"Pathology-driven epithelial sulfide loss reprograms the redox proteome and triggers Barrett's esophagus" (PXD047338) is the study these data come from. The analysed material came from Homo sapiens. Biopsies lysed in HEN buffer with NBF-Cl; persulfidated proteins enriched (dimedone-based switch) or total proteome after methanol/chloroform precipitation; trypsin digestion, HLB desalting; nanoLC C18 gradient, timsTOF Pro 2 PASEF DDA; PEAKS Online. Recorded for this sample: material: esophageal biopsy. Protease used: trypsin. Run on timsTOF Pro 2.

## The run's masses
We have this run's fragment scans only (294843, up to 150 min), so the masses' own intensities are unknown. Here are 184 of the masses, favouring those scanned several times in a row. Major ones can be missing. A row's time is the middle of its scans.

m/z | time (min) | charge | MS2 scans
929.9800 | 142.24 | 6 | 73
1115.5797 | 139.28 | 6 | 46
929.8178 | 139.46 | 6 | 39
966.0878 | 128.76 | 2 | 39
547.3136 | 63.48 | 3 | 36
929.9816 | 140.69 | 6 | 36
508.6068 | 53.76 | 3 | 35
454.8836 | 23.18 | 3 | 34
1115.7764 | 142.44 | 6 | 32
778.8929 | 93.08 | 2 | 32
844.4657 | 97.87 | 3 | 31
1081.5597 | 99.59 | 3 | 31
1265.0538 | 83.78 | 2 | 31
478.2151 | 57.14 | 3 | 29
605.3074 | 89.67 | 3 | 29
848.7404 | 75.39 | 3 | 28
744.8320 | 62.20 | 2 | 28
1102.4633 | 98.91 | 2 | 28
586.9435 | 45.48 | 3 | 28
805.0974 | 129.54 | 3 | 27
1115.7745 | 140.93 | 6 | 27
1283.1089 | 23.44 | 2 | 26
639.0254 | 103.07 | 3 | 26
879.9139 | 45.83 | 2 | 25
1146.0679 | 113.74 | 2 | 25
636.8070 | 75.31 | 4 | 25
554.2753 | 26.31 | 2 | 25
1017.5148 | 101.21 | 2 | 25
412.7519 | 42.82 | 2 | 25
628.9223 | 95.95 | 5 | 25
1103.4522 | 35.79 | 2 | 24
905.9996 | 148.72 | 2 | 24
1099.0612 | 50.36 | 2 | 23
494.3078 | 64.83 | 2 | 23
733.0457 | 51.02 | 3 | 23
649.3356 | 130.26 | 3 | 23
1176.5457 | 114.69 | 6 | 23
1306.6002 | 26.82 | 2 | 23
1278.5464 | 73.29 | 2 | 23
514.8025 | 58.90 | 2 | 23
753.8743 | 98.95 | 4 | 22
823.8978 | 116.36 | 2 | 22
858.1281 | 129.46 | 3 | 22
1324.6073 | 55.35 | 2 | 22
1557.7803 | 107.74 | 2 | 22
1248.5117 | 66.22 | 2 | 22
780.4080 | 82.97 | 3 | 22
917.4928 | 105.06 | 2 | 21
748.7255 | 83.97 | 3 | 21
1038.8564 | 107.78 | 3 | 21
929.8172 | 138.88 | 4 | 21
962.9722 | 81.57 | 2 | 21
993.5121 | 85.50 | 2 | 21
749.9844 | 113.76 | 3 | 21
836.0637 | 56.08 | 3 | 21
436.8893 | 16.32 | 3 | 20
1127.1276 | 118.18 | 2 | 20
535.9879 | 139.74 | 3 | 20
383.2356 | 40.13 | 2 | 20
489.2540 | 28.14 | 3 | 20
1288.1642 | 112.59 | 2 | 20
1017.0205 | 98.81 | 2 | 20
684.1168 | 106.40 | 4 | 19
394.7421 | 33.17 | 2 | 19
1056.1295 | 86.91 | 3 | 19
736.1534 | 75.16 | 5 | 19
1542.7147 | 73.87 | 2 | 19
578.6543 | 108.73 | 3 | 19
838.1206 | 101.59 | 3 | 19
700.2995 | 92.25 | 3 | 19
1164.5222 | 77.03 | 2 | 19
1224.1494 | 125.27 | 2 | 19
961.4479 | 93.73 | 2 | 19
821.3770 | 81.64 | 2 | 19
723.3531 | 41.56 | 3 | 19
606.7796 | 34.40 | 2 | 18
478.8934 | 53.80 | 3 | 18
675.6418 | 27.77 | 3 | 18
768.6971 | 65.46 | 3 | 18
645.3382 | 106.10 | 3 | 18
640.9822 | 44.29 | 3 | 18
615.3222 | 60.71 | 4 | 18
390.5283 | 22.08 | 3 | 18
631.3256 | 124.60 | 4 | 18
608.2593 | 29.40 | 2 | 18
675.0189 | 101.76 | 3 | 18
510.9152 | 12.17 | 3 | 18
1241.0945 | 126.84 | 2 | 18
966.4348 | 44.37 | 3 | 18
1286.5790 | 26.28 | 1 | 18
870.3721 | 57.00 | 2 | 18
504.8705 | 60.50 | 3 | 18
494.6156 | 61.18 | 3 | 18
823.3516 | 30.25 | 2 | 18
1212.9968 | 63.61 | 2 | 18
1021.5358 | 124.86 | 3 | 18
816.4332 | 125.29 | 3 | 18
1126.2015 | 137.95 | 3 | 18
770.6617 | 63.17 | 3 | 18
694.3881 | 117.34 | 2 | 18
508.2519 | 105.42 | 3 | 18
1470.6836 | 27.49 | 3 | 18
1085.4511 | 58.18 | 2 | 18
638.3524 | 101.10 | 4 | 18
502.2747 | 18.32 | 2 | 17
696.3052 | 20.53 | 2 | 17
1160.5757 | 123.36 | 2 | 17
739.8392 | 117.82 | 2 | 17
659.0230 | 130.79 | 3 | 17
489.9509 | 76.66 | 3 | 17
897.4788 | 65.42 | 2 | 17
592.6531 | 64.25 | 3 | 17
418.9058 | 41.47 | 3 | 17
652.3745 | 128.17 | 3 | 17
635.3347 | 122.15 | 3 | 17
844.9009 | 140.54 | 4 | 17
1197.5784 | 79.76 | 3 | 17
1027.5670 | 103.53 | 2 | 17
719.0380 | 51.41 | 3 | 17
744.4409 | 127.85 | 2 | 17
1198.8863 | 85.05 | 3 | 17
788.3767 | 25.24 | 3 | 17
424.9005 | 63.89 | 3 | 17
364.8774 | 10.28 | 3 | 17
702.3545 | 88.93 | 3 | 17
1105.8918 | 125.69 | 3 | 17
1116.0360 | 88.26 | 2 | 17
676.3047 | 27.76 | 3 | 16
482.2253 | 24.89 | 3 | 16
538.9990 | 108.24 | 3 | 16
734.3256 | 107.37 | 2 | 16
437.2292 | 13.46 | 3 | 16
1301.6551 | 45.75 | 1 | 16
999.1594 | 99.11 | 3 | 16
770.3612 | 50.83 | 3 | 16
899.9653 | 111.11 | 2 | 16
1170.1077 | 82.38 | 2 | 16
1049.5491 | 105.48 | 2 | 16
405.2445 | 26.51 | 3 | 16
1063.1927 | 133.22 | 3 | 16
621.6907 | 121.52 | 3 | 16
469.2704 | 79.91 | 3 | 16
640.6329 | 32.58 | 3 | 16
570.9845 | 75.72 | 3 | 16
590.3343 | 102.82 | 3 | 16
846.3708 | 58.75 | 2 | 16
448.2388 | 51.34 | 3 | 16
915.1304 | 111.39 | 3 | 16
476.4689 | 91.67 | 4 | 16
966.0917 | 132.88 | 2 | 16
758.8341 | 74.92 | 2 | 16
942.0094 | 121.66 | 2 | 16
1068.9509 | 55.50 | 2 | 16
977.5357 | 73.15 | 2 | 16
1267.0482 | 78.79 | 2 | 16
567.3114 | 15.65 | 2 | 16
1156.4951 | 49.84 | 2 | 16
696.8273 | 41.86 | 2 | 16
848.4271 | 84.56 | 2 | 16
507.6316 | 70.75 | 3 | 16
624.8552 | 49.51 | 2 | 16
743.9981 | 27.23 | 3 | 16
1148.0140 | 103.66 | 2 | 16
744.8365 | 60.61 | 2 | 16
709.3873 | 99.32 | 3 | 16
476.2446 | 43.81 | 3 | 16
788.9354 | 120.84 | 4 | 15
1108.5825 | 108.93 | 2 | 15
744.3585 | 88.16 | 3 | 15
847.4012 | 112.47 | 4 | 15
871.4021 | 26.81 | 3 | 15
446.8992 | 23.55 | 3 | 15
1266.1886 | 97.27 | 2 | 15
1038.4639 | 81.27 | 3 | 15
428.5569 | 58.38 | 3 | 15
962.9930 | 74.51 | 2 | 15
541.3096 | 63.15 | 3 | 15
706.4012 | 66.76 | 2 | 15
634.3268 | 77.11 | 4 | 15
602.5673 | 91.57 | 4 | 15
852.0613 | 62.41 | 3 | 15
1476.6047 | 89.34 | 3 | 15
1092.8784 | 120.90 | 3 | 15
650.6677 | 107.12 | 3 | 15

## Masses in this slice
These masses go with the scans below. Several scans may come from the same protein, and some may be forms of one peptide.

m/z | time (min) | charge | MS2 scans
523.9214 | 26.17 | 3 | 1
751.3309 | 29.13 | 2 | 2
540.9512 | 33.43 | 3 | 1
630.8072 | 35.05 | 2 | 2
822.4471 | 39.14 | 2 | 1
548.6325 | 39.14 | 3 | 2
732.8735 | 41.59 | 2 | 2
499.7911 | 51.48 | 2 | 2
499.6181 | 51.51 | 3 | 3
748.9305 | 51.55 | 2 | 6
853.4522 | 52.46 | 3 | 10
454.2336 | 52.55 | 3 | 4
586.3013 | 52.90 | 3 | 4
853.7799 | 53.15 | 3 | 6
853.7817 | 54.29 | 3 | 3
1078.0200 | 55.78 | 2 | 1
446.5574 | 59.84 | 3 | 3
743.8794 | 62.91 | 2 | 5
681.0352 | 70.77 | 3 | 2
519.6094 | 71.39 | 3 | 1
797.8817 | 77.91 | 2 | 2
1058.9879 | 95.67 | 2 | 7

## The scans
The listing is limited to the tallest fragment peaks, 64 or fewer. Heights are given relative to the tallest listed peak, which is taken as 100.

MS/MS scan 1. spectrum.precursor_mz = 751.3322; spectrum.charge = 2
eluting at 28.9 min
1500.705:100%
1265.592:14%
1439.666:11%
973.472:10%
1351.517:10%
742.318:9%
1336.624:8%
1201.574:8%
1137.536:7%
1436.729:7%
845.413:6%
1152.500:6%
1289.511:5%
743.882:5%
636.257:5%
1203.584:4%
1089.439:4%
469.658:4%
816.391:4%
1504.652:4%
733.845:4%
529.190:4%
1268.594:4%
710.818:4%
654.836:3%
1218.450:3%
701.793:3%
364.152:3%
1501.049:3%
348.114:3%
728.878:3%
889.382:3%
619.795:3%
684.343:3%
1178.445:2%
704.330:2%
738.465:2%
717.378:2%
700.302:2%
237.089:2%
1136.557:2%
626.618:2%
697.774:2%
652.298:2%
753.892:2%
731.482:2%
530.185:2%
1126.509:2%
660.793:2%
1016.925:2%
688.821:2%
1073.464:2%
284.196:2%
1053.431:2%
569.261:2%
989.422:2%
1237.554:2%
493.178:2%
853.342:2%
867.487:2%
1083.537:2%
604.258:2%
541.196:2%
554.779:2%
Leading candidate: VLSEMREQYEAM[+15.9949]
P(correct): 0.99
Labelled peaks:
y2 237.09
y4 529.19
y10 1289.51
y11^2 701.79
b7 845.41
b8 973.47
b9 1136.56
b10 1265.59
b11 1336.62
y3-H2O 348.11
y10-H2O^2 636.26
precursor-H2O^2 742.32

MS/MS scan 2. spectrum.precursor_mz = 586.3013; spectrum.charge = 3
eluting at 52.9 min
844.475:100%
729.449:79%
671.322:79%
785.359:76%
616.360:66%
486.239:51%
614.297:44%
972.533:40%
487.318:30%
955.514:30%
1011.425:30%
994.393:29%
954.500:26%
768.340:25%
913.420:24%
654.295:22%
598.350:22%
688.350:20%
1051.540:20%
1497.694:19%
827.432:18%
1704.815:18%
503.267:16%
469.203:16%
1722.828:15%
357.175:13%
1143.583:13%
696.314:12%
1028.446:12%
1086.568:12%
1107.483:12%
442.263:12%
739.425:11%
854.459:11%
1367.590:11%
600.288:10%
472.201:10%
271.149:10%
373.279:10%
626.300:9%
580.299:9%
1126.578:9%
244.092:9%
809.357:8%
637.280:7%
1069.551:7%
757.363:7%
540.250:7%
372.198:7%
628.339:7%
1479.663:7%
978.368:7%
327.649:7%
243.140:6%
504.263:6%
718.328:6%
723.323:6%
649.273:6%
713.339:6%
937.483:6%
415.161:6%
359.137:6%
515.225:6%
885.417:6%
Leading candidate: NRTNQGNQDLENLIK
P(correct): 0.99
From: Sciellin (SCEL, O95171)
Labelled peaks:
y3 373.28
y4 487.32
y5 616.36
y6 729.45
y7 844.48
y8 972.53
y9 1086.57
y10 1143.58
b2 271.15
b3 372.20
b4 486.24
b5 614.30
b6 671.32
b7 785.36
b8 913.42
b9 1028.45
b13 1497.69
y5-H2O 598.35
y7-NH3 827.43
y8-NH3 955.51
y9-NH3 1069.55
y10-NH3 1126.58
b6-NH3 654.30
b6-NH3^2 327.65
b7-NH3 768.34
b9-NH3 1011.43
b12-NH3 1367.59
b13-H2O 1479.66
a7 757.36
precursor-H2O^3 580.30
QD internal 244.09
QDL internal 357.18
DLEN internal 472.20

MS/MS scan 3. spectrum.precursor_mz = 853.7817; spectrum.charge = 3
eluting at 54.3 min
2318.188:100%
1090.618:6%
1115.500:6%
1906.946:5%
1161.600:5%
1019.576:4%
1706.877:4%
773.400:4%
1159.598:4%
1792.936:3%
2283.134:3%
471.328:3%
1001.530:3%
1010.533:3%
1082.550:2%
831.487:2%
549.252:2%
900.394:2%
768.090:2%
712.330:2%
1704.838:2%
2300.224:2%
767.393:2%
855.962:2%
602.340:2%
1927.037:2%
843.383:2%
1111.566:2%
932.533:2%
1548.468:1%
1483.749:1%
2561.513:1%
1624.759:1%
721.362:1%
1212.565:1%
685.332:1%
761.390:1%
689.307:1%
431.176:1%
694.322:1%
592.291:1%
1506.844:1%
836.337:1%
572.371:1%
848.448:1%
Leading candidate: LQPGGSLNANTSN[+0.9840]TIASTSATTPVKK
P(correct): 0.40
Other possibilities: LQPGGSLNAN[+0.9840]TSNTIASTSATTPVKK (prob. 0.40); LQPGGSLN[+0.9840]ANTSNTIASTSATTPVKK (prob. 0.05)
From: Sciellin (SCEL, O95171)
Labelled peaks for the leading candidate:
y4 471.33
y5 572.37
y8 831.49
y9 932.53
y10 1019.58
y11 1090.62
y12^2 602.34
y18 1792.94
y19 1906.95
y20^2 1010.53
y22^2 1082.55
y24 2318.19
y24^2 1159.60
y24^3 773.40
b8 767.39
y17-NH3 1704.84
y20-H2O^2 1001.53

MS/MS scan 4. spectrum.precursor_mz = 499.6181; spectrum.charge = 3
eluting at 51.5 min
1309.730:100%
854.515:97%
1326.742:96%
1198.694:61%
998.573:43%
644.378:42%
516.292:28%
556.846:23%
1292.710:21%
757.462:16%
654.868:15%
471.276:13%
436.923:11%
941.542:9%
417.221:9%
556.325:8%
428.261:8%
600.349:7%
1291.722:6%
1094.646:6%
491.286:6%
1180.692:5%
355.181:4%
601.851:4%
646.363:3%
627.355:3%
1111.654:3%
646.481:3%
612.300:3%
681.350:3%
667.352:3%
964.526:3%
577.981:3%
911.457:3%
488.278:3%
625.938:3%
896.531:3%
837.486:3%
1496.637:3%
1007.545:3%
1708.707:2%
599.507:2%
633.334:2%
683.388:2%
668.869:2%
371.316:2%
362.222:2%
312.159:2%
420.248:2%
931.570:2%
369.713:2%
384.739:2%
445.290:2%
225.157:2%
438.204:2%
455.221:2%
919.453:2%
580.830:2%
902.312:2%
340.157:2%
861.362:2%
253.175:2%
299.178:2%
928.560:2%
Leading candidate: GIQSLGSPIKVNQR
P(correct): 0.99
From: Sciellin (SCEL, O95171)
Labelled peaks:
y3 417.22
y4 516.29
y5 644.38
y6 757.46
y7 854.52
y8 941.54
y8^2 471.28
y9 998.57
y10 1111.65
y10^2 556.33
y11 1198.69
y12 1326.74
b10^2 491.29
y5-NH3 627.36
y7-NH3 837.49
y11-H2O 1180.69
y12-NH3 1309.73
y12-H2O^2 654.87
b10-NH3 964.53

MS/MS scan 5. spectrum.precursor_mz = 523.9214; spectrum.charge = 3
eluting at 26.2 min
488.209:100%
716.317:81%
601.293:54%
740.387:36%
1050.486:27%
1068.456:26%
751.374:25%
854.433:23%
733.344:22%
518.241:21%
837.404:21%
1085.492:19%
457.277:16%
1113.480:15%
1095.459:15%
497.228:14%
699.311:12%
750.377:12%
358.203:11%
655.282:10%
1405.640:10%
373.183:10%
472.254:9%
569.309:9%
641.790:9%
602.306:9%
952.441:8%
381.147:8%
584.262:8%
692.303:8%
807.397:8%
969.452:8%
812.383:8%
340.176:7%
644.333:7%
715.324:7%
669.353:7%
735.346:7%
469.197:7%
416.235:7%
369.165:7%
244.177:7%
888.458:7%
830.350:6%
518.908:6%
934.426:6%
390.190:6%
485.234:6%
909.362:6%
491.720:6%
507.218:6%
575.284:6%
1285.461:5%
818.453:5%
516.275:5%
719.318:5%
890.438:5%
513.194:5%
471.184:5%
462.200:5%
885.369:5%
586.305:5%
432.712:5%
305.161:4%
Leading candidate: RSEDLDNAT[-18.0106]EVNPK
P(correct): 0.60
Other possibilities: RSEDLDNATE[-18.0106]VNPK (prob. 0.30)
From: Sciellin (SCEL, O95171)
Labelled peaks for the leading candidate:
y3 358.20
y4 457.28
y6 669.35
y7 740.39
y8 854.43
y9 969.45
y9^2 485.23
b3 373.18
b4 488.21
b5 601.29
b6 716.32
b7 830.35
b10 1113.48
y8-NH3 837.40
y9-NH3 952.44
b4-NH3 471.18
b5-NH3 584.26
b10-H2O 1095.46
b12-NH3^2 655.28
b13-H2O 1405.64
precursor-NH3^3 518.24

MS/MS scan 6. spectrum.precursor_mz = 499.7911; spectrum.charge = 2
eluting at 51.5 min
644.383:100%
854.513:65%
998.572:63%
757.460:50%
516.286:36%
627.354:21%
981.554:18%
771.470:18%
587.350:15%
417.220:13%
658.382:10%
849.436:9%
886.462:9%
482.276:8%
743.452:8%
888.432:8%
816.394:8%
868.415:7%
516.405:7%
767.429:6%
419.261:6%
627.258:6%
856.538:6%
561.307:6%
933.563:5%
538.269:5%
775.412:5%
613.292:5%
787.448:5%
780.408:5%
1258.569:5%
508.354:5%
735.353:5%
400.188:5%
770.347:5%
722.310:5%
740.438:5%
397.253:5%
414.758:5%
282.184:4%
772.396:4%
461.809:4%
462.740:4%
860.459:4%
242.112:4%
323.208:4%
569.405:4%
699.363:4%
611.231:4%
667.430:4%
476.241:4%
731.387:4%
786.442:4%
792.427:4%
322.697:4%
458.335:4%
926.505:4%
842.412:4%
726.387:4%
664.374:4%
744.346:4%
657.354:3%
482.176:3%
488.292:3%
Against scan 4, the neutral mass is about 498.26 Da lighter. Shared peaks include that scan's y3, y4, y5, y6 and y7.
Leading candidate: GSPIKVNQR
P(correct): 0.99
From: Sciellin (SCEL, O95171)
Labelled peaks:
y3 417.22
y4 516.29
y5 644.38
y5^2 322.70
y6 757.46
y7 854.51
b3 242.11
y3-NH3 400.19
y5-NH3 627.35
y6-NH3 740.44
precursor 998.57

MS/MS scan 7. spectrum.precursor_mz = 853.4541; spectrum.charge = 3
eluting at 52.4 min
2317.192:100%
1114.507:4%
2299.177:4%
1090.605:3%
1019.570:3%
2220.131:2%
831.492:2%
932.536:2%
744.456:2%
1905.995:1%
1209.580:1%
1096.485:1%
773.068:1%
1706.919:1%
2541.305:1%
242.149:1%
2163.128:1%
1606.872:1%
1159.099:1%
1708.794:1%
Leading candidate: LQPGGSLNANTSNTIASTSATTPVKK
P(correct): 0.90
From: Sciellin (SCEL, O95171)
Labelled peaks:
y7 744.46
y8 831.49
y9 932.54
y10 1019.57
y11 1090.61
y16 1606.87
y19 1906.00
y22 2163.13
y23 2220.13
y24 2317.19
y24^2 1159.10
y24^3 773.07
b2 242.15
y24-H2O 2299.18

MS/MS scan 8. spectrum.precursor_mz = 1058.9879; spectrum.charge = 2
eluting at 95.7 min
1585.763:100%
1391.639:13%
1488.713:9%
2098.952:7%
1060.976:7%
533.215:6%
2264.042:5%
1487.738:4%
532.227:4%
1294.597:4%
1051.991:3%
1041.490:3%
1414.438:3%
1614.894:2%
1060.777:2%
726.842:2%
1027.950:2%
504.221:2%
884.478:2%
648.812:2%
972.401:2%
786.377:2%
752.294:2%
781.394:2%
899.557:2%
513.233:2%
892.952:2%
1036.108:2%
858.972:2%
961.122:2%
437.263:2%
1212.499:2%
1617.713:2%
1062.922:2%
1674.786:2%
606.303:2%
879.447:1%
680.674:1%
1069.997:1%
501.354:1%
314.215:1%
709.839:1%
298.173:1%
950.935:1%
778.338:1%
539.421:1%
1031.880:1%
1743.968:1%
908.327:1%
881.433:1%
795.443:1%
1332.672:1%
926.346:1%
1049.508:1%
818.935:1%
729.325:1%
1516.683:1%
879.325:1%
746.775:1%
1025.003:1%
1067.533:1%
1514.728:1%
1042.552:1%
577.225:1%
Leading candidate: [-17.0265]-QSWFPPPPPGYNASSSTGTR
P(correct): 0.60
From: Sciellin (SCEL, O95171), if the peptide is right
Labelled peaks:
y13 1294.60
y14 1391.64
y15 1488.71
y16 1585.76
b4 532.23
y10-H2O^2 513.23
y18-H2O^2 950.94
a4 504.22

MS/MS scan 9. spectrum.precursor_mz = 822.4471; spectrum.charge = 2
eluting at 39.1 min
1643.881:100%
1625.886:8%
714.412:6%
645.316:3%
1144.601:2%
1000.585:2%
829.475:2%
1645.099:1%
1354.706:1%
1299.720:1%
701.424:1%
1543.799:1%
Leading candidate: TDKDGKGIQSLGSPIK
P(correct): 0.90
From: Sciellin (SCEL, O95171)
Labelled peaks:
y7 701.42
y8 829.48
y13 1299.72
y14^2 714.41
b6 645.32
precursor 1643.88

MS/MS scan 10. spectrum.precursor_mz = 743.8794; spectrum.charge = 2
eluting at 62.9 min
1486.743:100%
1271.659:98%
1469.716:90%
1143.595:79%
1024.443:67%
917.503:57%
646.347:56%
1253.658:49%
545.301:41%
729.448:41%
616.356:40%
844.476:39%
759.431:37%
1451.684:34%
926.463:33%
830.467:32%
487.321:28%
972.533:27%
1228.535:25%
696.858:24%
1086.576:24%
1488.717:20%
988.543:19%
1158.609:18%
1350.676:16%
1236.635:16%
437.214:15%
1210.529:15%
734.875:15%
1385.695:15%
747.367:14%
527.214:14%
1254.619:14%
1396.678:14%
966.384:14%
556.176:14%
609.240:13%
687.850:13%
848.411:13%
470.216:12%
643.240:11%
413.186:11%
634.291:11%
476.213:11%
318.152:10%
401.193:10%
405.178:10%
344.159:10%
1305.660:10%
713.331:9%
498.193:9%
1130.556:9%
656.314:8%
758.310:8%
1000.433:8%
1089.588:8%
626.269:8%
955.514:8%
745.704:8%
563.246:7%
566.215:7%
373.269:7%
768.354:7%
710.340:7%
Compared with scan 2, the neutral mass is about 270.14 Da lighter. Shared peaks include scan 2's y4, y5, y6, y7, y8, y9 and y10. Moved by the same mass: scan 2's b5 to 344.16 (b3 here), b9 to 758.31 (b7 here).
Leading candidate: TNQGNQDLENLIK
P(correct): 0.99
From: Sciellin (SCEL, O95171)
Labelled peaks:
y4 487.32
y5 616.36
y6 729.45
y7 844.48
y8 972.53
y9 1086.58
y10 1143.60
y11 1271.66
y12 1385.70
b3 344.16
b7 758.31
b9 1000.43
y8-NH3 955.51
y11-H2O 1253.66
y11-NH3 1254.62
b5-NH3 498.19
b11-NH3 1210.53
precursor-H2O^2 734.88
precursor 1486.74

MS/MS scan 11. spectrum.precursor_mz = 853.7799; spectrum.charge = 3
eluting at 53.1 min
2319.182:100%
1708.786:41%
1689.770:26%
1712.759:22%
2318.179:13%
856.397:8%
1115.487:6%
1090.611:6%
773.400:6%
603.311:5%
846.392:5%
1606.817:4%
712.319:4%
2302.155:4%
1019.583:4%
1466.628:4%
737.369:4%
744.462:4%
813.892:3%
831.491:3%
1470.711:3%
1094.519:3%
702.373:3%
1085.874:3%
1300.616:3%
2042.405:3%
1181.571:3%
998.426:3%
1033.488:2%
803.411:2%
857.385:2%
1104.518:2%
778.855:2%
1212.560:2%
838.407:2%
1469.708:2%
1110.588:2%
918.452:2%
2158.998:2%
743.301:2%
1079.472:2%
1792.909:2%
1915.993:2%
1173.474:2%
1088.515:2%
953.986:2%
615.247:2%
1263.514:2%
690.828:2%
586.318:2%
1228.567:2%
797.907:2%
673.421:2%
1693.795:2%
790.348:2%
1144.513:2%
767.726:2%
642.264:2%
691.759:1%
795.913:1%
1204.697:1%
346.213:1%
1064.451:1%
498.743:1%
Leading candidate: LQPGGSLNAN[+0.9840]TSNTIASTSATTPVKK
P(correct): 0.35
Other possibilities: LQPGGSLNANTSN[+0.9840]TIASTSATTPVKK (prob. 0.30); LQPGGSLN[+0.9840]ANTSNTIASTSATTPVKK (prob. 0.15)
From: Sciellin (SCEL, O95171)
Labelled peaks for the leading candidate:
y6 673.42
y7 744.46
y8 831.49
y10 1019.58
y11 1090.61
y18 1792.91
y19^2 953.99
y24 2318.18
y24^3 773.40
b15 1469.71
b15+i 1470.71

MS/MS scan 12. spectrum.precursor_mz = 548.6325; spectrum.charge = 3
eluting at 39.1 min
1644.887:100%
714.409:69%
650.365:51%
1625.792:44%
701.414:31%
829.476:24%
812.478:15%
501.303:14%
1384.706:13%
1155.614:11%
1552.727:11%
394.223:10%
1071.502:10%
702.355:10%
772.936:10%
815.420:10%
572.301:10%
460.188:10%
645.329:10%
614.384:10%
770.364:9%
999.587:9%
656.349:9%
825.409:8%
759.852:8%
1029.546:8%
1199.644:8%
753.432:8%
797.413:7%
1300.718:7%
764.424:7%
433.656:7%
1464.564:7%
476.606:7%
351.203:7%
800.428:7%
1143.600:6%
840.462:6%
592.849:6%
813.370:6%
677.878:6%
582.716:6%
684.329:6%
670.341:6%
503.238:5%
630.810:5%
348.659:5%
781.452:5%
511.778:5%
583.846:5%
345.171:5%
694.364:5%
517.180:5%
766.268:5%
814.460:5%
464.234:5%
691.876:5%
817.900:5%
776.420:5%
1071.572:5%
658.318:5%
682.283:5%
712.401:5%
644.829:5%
The same neutral mass as scan 9, at another charge and at about the same time. Recurring here: that scan's b6, y7, y8 and y14^2.
Leading candidate: TDKDGKGIQSLGSPIK
P(correct): 0.99
From: Sciellin (SCEL, O95171)
Labelled peaks:
y5 501.30
y6 614.38
y7 701.41
y8 829.48
y10 999.59
y12^2 592.85
y13^2 650.37
y14^2 714.41
b3 345.17
b6 645.33
b7 702.36
b8 815.42
b11 1143.60
b11^2 572.30
b14 1384.71
y12-H2O^2 583.85
b7-H2O 684.33
b8-H2O 797.41

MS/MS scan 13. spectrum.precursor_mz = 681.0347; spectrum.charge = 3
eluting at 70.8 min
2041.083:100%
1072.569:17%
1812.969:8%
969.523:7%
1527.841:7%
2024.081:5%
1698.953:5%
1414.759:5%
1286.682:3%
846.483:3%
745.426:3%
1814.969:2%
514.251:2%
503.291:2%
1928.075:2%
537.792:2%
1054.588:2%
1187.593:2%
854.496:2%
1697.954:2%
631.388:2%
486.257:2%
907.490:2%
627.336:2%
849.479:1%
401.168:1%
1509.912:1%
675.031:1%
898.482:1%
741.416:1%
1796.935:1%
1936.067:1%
Leading candidate: DLDGLIKVDPETNKNITR
P(correct): 0.99
From: Sciellin (SCEL, O95171)
Labelled peaks:
y4 503.29
y5 631.39
y6 745.43
y7 846.48
y9 1072.57
y10 1187.59
y11 1286.68
y12 1414.76
y13 1527.84
y15 1697.95
y15^2 849.48
y16 1812.97
b4 401.17
b5 514.25
b6 627.34
b8 854.50
b9 969.52
y16-NH3^2 898.48
a5 486.26
precursor-H2O^3 675.03
precursor 2041.08

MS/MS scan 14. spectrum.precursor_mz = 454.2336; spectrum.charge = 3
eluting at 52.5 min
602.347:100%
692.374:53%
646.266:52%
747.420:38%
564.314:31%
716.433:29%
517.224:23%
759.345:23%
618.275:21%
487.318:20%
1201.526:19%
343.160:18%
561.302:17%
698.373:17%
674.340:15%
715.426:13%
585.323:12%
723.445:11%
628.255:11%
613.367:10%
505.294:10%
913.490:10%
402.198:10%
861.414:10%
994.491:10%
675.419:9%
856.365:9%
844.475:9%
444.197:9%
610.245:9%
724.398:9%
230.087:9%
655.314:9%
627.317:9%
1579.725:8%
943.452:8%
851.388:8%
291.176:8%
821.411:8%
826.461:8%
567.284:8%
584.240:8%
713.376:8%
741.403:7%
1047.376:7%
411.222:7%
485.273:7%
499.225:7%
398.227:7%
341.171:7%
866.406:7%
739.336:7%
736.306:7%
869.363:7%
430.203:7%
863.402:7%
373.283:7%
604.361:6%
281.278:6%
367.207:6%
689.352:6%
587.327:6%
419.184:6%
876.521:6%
Leading candidate: SDKGEELDNLIK
P(correct): 0.90
From: Sciellin (SCEL, O95171)
Labelled peaks:
y3 373.28
y4 487.32
y5 602.35
y6 715.43
y7 844.48
b5 517.22
b6 646.27
b7 759.35
y5-NH3 585.32
y7-H2O 826.46
b6-H2O 628.26
b8-H2O 856.37
LDN internal 343.16

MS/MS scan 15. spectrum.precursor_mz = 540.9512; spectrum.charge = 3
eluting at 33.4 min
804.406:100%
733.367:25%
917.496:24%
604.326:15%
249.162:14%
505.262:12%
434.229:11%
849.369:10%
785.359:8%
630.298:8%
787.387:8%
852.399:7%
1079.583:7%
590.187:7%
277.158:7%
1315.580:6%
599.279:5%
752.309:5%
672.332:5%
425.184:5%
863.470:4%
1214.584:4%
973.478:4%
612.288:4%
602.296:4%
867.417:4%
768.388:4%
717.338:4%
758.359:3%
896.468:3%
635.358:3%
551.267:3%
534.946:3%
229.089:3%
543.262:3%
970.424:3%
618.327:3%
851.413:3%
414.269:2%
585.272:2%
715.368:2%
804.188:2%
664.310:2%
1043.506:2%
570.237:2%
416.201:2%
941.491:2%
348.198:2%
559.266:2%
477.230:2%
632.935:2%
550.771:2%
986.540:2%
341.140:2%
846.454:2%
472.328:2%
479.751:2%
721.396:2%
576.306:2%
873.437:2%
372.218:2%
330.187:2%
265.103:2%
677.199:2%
Leading candidate: RSNQGSKDLNNFIK
P(correct): 0.90
From: Sciellin (SCEL, O95171)
Labelled peaks:
y5 635.36
y7 863.47
b5 543.26
b6 630.30
b10^2 550.77
b11 1214.58
y5-NH3 618.33
b6-H2O 612.29
b11-NH3^2 599.28
b12-H2O^2 672.33
a3 330.19
precursor-H2O^3 534.95
Looks chimeric with: YLAEVATGEK [z=2] - y5 505.26, b5 576.31, y6 604.33, y8 804.41, y9 917.50

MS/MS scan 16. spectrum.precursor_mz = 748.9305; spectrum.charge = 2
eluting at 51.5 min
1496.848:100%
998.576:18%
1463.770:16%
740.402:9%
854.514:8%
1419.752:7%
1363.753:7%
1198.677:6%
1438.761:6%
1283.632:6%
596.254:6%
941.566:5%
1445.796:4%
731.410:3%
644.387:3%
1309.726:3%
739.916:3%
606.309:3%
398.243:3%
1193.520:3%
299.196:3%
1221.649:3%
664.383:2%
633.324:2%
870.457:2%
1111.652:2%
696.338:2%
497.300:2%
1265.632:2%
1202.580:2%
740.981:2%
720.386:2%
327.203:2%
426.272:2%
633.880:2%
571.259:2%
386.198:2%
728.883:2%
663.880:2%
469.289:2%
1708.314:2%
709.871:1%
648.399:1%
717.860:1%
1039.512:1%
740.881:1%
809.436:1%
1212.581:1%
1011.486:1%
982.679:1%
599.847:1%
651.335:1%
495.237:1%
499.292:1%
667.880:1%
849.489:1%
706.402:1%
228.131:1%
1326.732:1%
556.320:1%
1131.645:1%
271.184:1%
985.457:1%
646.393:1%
The same neutral mass as scan 4, in a different charge state and at about the same time. The peaks in common include scan 4's y5, y7, y9, y10, y11 and y12.
Leading candidate: GIQSLGSPIKVNQR
P(correct): 0.99
From: Sciellin (SCEL, O95171)
Labelled peaks:
y5 644.39
y7 854.51
y8 941.57
y9 998.58
y10 1111.65
y11 1198.68
y11^2 599.85
y12 1326.73
y12^2 663.88
b4 386.20
b5 499.29
b6 556.32
b8 740.40
y12-NH3 1309.73
precursor-H2O^2 739.92
precursor 1496.85
SPIK internal 426.27
y12^2+i 664.38

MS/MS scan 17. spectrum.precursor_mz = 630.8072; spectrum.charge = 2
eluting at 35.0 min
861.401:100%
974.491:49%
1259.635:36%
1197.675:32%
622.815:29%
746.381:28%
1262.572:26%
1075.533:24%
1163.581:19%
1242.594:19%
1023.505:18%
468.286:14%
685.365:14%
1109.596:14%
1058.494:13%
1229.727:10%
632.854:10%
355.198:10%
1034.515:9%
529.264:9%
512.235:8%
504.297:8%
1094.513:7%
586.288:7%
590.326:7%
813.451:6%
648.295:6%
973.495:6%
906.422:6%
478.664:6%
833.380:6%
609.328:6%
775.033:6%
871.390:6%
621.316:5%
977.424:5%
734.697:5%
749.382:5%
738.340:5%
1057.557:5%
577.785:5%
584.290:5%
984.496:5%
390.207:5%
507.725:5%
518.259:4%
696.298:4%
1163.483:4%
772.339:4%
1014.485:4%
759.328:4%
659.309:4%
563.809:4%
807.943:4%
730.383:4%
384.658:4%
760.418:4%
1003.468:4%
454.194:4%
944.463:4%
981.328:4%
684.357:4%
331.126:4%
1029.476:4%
Leading candidate: ANTLDN[+0.9840]QLTNR
P(correct): 0.80
Other possibilities: ANTLDNQ[+0.9840]LTNR (prob. 0.15)
From: Sciellin (SCEL, O95171)
Labelled peaks for the leading candidate:
y3 390.21
y6 746.38
y7 861.40
y8 974.49
y9 1075.53
y9-NH3 1058.49
y9-H2O^2 529.26
y10-H2O^2 586.29

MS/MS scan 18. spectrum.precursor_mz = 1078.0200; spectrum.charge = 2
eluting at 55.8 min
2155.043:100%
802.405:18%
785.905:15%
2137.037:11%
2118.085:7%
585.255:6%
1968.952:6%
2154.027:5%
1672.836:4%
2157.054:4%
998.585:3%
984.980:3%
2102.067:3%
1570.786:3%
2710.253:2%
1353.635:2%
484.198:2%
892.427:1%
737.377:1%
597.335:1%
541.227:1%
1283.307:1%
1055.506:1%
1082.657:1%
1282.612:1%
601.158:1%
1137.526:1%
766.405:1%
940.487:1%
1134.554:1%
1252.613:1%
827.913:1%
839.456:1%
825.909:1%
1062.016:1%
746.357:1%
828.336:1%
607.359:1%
Leading candidate: DAPEATPPIAM[+15.9949]AATPPASTSSR
P(correct): 0.90
From: Pleckstrin homology-like domain family B member 3 (PHLDB3, Q6NSJ2)
Labelled peaks:
y8 802.41
y15^2 737.38
y16 1570.79
y16^2 785.91
y20 1968.95
y20^2 984.98
b5 484.20
b6 585.26
b9 892.43
b14 1353.64
y17-NH3^2 827.91
precursor 2155.04

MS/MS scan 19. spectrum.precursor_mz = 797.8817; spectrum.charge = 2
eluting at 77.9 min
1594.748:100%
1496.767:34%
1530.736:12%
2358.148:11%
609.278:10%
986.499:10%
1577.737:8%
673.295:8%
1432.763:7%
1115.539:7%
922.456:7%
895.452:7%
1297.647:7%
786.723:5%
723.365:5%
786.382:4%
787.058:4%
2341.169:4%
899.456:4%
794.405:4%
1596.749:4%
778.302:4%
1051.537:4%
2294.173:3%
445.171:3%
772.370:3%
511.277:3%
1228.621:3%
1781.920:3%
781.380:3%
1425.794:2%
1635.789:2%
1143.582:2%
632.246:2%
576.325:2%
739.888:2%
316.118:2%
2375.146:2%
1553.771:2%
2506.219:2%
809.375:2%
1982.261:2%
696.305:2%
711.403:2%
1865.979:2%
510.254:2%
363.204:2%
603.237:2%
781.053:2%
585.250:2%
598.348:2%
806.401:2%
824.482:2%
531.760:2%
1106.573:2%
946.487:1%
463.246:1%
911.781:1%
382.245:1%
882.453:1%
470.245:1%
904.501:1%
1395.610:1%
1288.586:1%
Leading candidate: AKS[+79.9663]LESLIYM[+15.9949]STR
P(correct): 0.99
From: Sciellin (SCEL, O95171)
Labelled peaks:
y3 363.20
y5 673.30
y6 786.38
y7 899.46
y8 986.50
y9 1115.54
y10 1228.62
y11 1395.61
b6 696.31
b7 809.38
b8 922.46
y7-NH3 882.45
y9-CH4SO 1051.54
y11-H3PO4 1297.65
b4-H3PO4 382.25
b7-H3PO4 711.40
b8-H3PO4 824.48
a7 781.38
precursor 1594.75

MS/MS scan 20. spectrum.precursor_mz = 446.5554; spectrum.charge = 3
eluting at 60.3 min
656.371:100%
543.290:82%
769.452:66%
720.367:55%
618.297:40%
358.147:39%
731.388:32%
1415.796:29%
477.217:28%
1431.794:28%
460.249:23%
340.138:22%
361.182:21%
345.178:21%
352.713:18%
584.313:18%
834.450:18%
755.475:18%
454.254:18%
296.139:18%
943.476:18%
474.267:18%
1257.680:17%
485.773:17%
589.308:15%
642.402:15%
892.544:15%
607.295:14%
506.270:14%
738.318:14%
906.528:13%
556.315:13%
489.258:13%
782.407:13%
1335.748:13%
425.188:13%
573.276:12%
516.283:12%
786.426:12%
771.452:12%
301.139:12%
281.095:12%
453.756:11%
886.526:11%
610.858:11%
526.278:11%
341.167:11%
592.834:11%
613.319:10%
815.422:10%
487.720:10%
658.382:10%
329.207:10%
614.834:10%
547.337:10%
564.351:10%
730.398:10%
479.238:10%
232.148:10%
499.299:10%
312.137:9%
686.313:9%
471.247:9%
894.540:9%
Leading candidate: FGYHIIM[+15.9949]VEGR
P(correct): 0.90
From: Peptidyl-prolyl cis-trans isomerase NIMA-interacting 4 (PIN4, Q9Y237)
Labelled peaks:
y3 361.18
y4 460.25
y5 607.30
y6 720.37
b5 618.30
b6 731.39
b8^2 489.26
y5-CH4SO 543.29
y6-CH4SO 656.37
y7-CH4SO 769.45
b10-H2O^2 573.28

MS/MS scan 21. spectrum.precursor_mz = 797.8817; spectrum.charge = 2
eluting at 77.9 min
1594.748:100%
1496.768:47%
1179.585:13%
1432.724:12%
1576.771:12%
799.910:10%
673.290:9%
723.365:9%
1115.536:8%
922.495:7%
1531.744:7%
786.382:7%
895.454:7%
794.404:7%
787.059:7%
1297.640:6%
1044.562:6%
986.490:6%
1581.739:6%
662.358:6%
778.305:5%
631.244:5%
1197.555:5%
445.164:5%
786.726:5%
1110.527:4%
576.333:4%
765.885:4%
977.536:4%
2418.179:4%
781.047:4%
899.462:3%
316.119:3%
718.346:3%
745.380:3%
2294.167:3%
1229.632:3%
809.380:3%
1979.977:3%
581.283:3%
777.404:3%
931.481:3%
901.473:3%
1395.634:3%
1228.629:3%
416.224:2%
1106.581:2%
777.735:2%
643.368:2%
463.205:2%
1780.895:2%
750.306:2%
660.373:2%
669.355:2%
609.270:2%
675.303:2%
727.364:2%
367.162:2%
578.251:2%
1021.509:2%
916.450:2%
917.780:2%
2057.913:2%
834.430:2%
Same precursor as scan 19 and at about the same time. The peaks in common include that scan's b7, y5, y6, y7, y8, y9, y10 and y11.
Leading candidate: AKS[+79.9663]LESLIYM[+15.9949]STR
P(correct): 0.90
From: Sciellin (SCEL, O95171)
Labelled peaks:
y5 673.29
y6 786.38
y7 899.46
y8 986.49
y9 1115.54
y10 1228.63
y11 1395.63
b5 609.27
b7 809.38
y8-CH4SO 922.50
y11-H3PO4 1297.64
precursor-CH4SO^2 765.89
precursor 1594.75
y10+i 1229.63

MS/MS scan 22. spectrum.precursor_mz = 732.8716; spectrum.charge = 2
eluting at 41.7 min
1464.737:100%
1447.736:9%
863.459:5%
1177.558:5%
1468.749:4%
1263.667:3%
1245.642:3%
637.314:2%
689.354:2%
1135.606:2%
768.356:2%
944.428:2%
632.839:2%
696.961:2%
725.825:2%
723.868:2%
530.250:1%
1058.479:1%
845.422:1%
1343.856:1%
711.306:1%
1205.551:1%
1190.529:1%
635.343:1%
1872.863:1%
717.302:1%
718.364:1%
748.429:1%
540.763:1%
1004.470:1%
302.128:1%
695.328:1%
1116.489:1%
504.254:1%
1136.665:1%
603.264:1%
Relative to scan 15, the neutral mass is about 156.10 Da lighter. Shared peaks include that scan's y5 and y7. Shifted by that mass: that scan's b11 to 1058.48 (b10 here).
Leading candidate: SNQGSKDLNNFIK
P(correct): 0.90
From: Sciellin (SCEL, O95171)
Labelled peaks:
y5 635.34
y6 748.43
y7 863.46
y10 1135.61
y11 1263.67
y12^2 689.35
b7 717.30
b9 944.43
b10 1058.48
b11 1205.55
y11-H2O 1245.64
a11 1177.56
precursor-H2O^2 723.87
precursor 1464.74

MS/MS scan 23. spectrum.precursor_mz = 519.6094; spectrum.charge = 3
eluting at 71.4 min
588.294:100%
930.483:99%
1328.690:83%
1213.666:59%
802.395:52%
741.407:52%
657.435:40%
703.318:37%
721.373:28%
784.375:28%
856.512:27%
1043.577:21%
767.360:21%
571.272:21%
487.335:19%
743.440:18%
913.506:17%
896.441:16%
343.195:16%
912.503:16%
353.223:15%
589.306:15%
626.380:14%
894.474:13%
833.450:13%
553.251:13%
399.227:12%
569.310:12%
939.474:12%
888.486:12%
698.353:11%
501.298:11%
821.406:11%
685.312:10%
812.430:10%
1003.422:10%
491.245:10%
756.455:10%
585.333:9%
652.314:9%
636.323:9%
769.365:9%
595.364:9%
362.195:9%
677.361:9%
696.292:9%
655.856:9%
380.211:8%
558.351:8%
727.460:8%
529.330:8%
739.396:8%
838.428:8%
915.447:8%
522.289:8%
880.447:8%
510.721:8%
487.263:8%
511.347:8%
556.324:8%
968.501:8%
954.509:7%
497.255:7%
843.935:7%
Relative to scan 13, the neutral mass is about 484.28 Da lighter. Moved by the same mass: scan 13's y9 to 588.29 (y5 here), y10 to 703.32 (y6 here), y11 to 802.40 (y7 here), y12 to 930.48 (y8 here), y13 to 1043.58 (y9 here).
Leading candidate: DLDGLIKVDPETNK
P(correct): 0.99
From: Sciellin (SCEL, O95171)
Labelled peaks:
y3 362.20
y4 491.25
y5 588.29
y6 703.32
y7 802.40
y8 930.48
y9 1043.58
y9^2 522.29
y11 1213.67
y12 1328.69
y5-NH3 571.27
y6-H2O 685.31
y7-H2O 784.38
y12-H2O^2 655.86
b11-H2O^2 589.31
KVD internal 343.20

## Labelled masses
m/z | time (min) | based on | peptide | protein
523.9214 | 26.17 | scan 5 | RSEDLDNAT[-18.0106]EVNPK (site uncertain) | SCEL
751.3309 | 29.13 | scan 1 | VLSEMREQYEAM[+15.9949] | -
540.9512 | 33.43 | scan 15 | RSNQGSKDLNNFIK | SCEL
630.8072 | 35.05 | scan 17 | ANTLDN[+0.9840]QLTNR (site uncertain) | SCEL
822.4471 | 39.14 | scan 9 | TDKDGKGIQSLGSPIK | SCEL
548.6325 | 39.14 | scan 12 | TDKDGKGIQSLGSPIK | SCEL
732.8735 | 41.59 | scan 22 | SNQGSKDLNNFIK | SCEL
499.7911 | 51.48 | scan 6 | GSPIKVNQR | SCEL
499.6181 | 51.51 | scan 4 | GIQSLGSPIKVNQR | SCEL
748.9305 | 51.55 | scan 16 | GIQSLGSPIKVNQR | SCEL
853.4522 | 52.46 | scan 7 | LQPGGSLNANTSNTIASTSATTPVKK | SCEL
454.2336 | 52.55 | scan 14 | SDKGEELDNLIK | SCEL
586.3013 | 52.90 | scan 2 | NRTNQGNQDLENLIK | SCEL
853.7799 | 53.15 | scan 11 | LQPGGSLNAN[+0.9840]TSNTIASTSATTPVKK (site uncertain) | SCEL
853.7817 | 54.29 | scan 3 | LQPGGSLNANTSN[+0.9840]TIASTSATTPVKK (site uncertain) | SCEL
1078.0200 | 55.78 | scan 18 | DAPEATPPIAM[+15.9949]AATPPASTSSR | PHLDB3
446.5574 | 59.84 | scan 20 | FGYHIIM[+15.9949]VEGR | PIN4
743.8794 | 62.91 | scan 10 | TNQGNQDLENLIK | SCEL
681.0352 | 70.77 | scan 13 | DLDGLIKVDPETNKNITR | SCEL
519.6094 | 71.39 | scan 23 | DLDGLIKVDPETNK | SCEL
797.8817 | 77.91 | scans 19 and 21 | AKS[+79.9663]LESLIYM[+15.9949]STR | SCEL
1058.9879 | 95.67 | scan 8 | [-17.0265]-QSWFPPPPPGYNASSSTGTR (uncertain) | SCEL, if the peptide is right

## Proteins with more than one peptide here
- Scans 2, 3, 4, 5, 6, 7, 9, 10, 11, 12, 13, 14, 15, 16, 17, 19, 21, 22 and 23: 14 peptides of Sciellin (SCEL, O95171). These scans cover residues 110-120, 133-158, 248-259, 287-319, 346-359, 369-386, 402-415 and 441-455 of its 688 residues. Scan 8 may belong here too.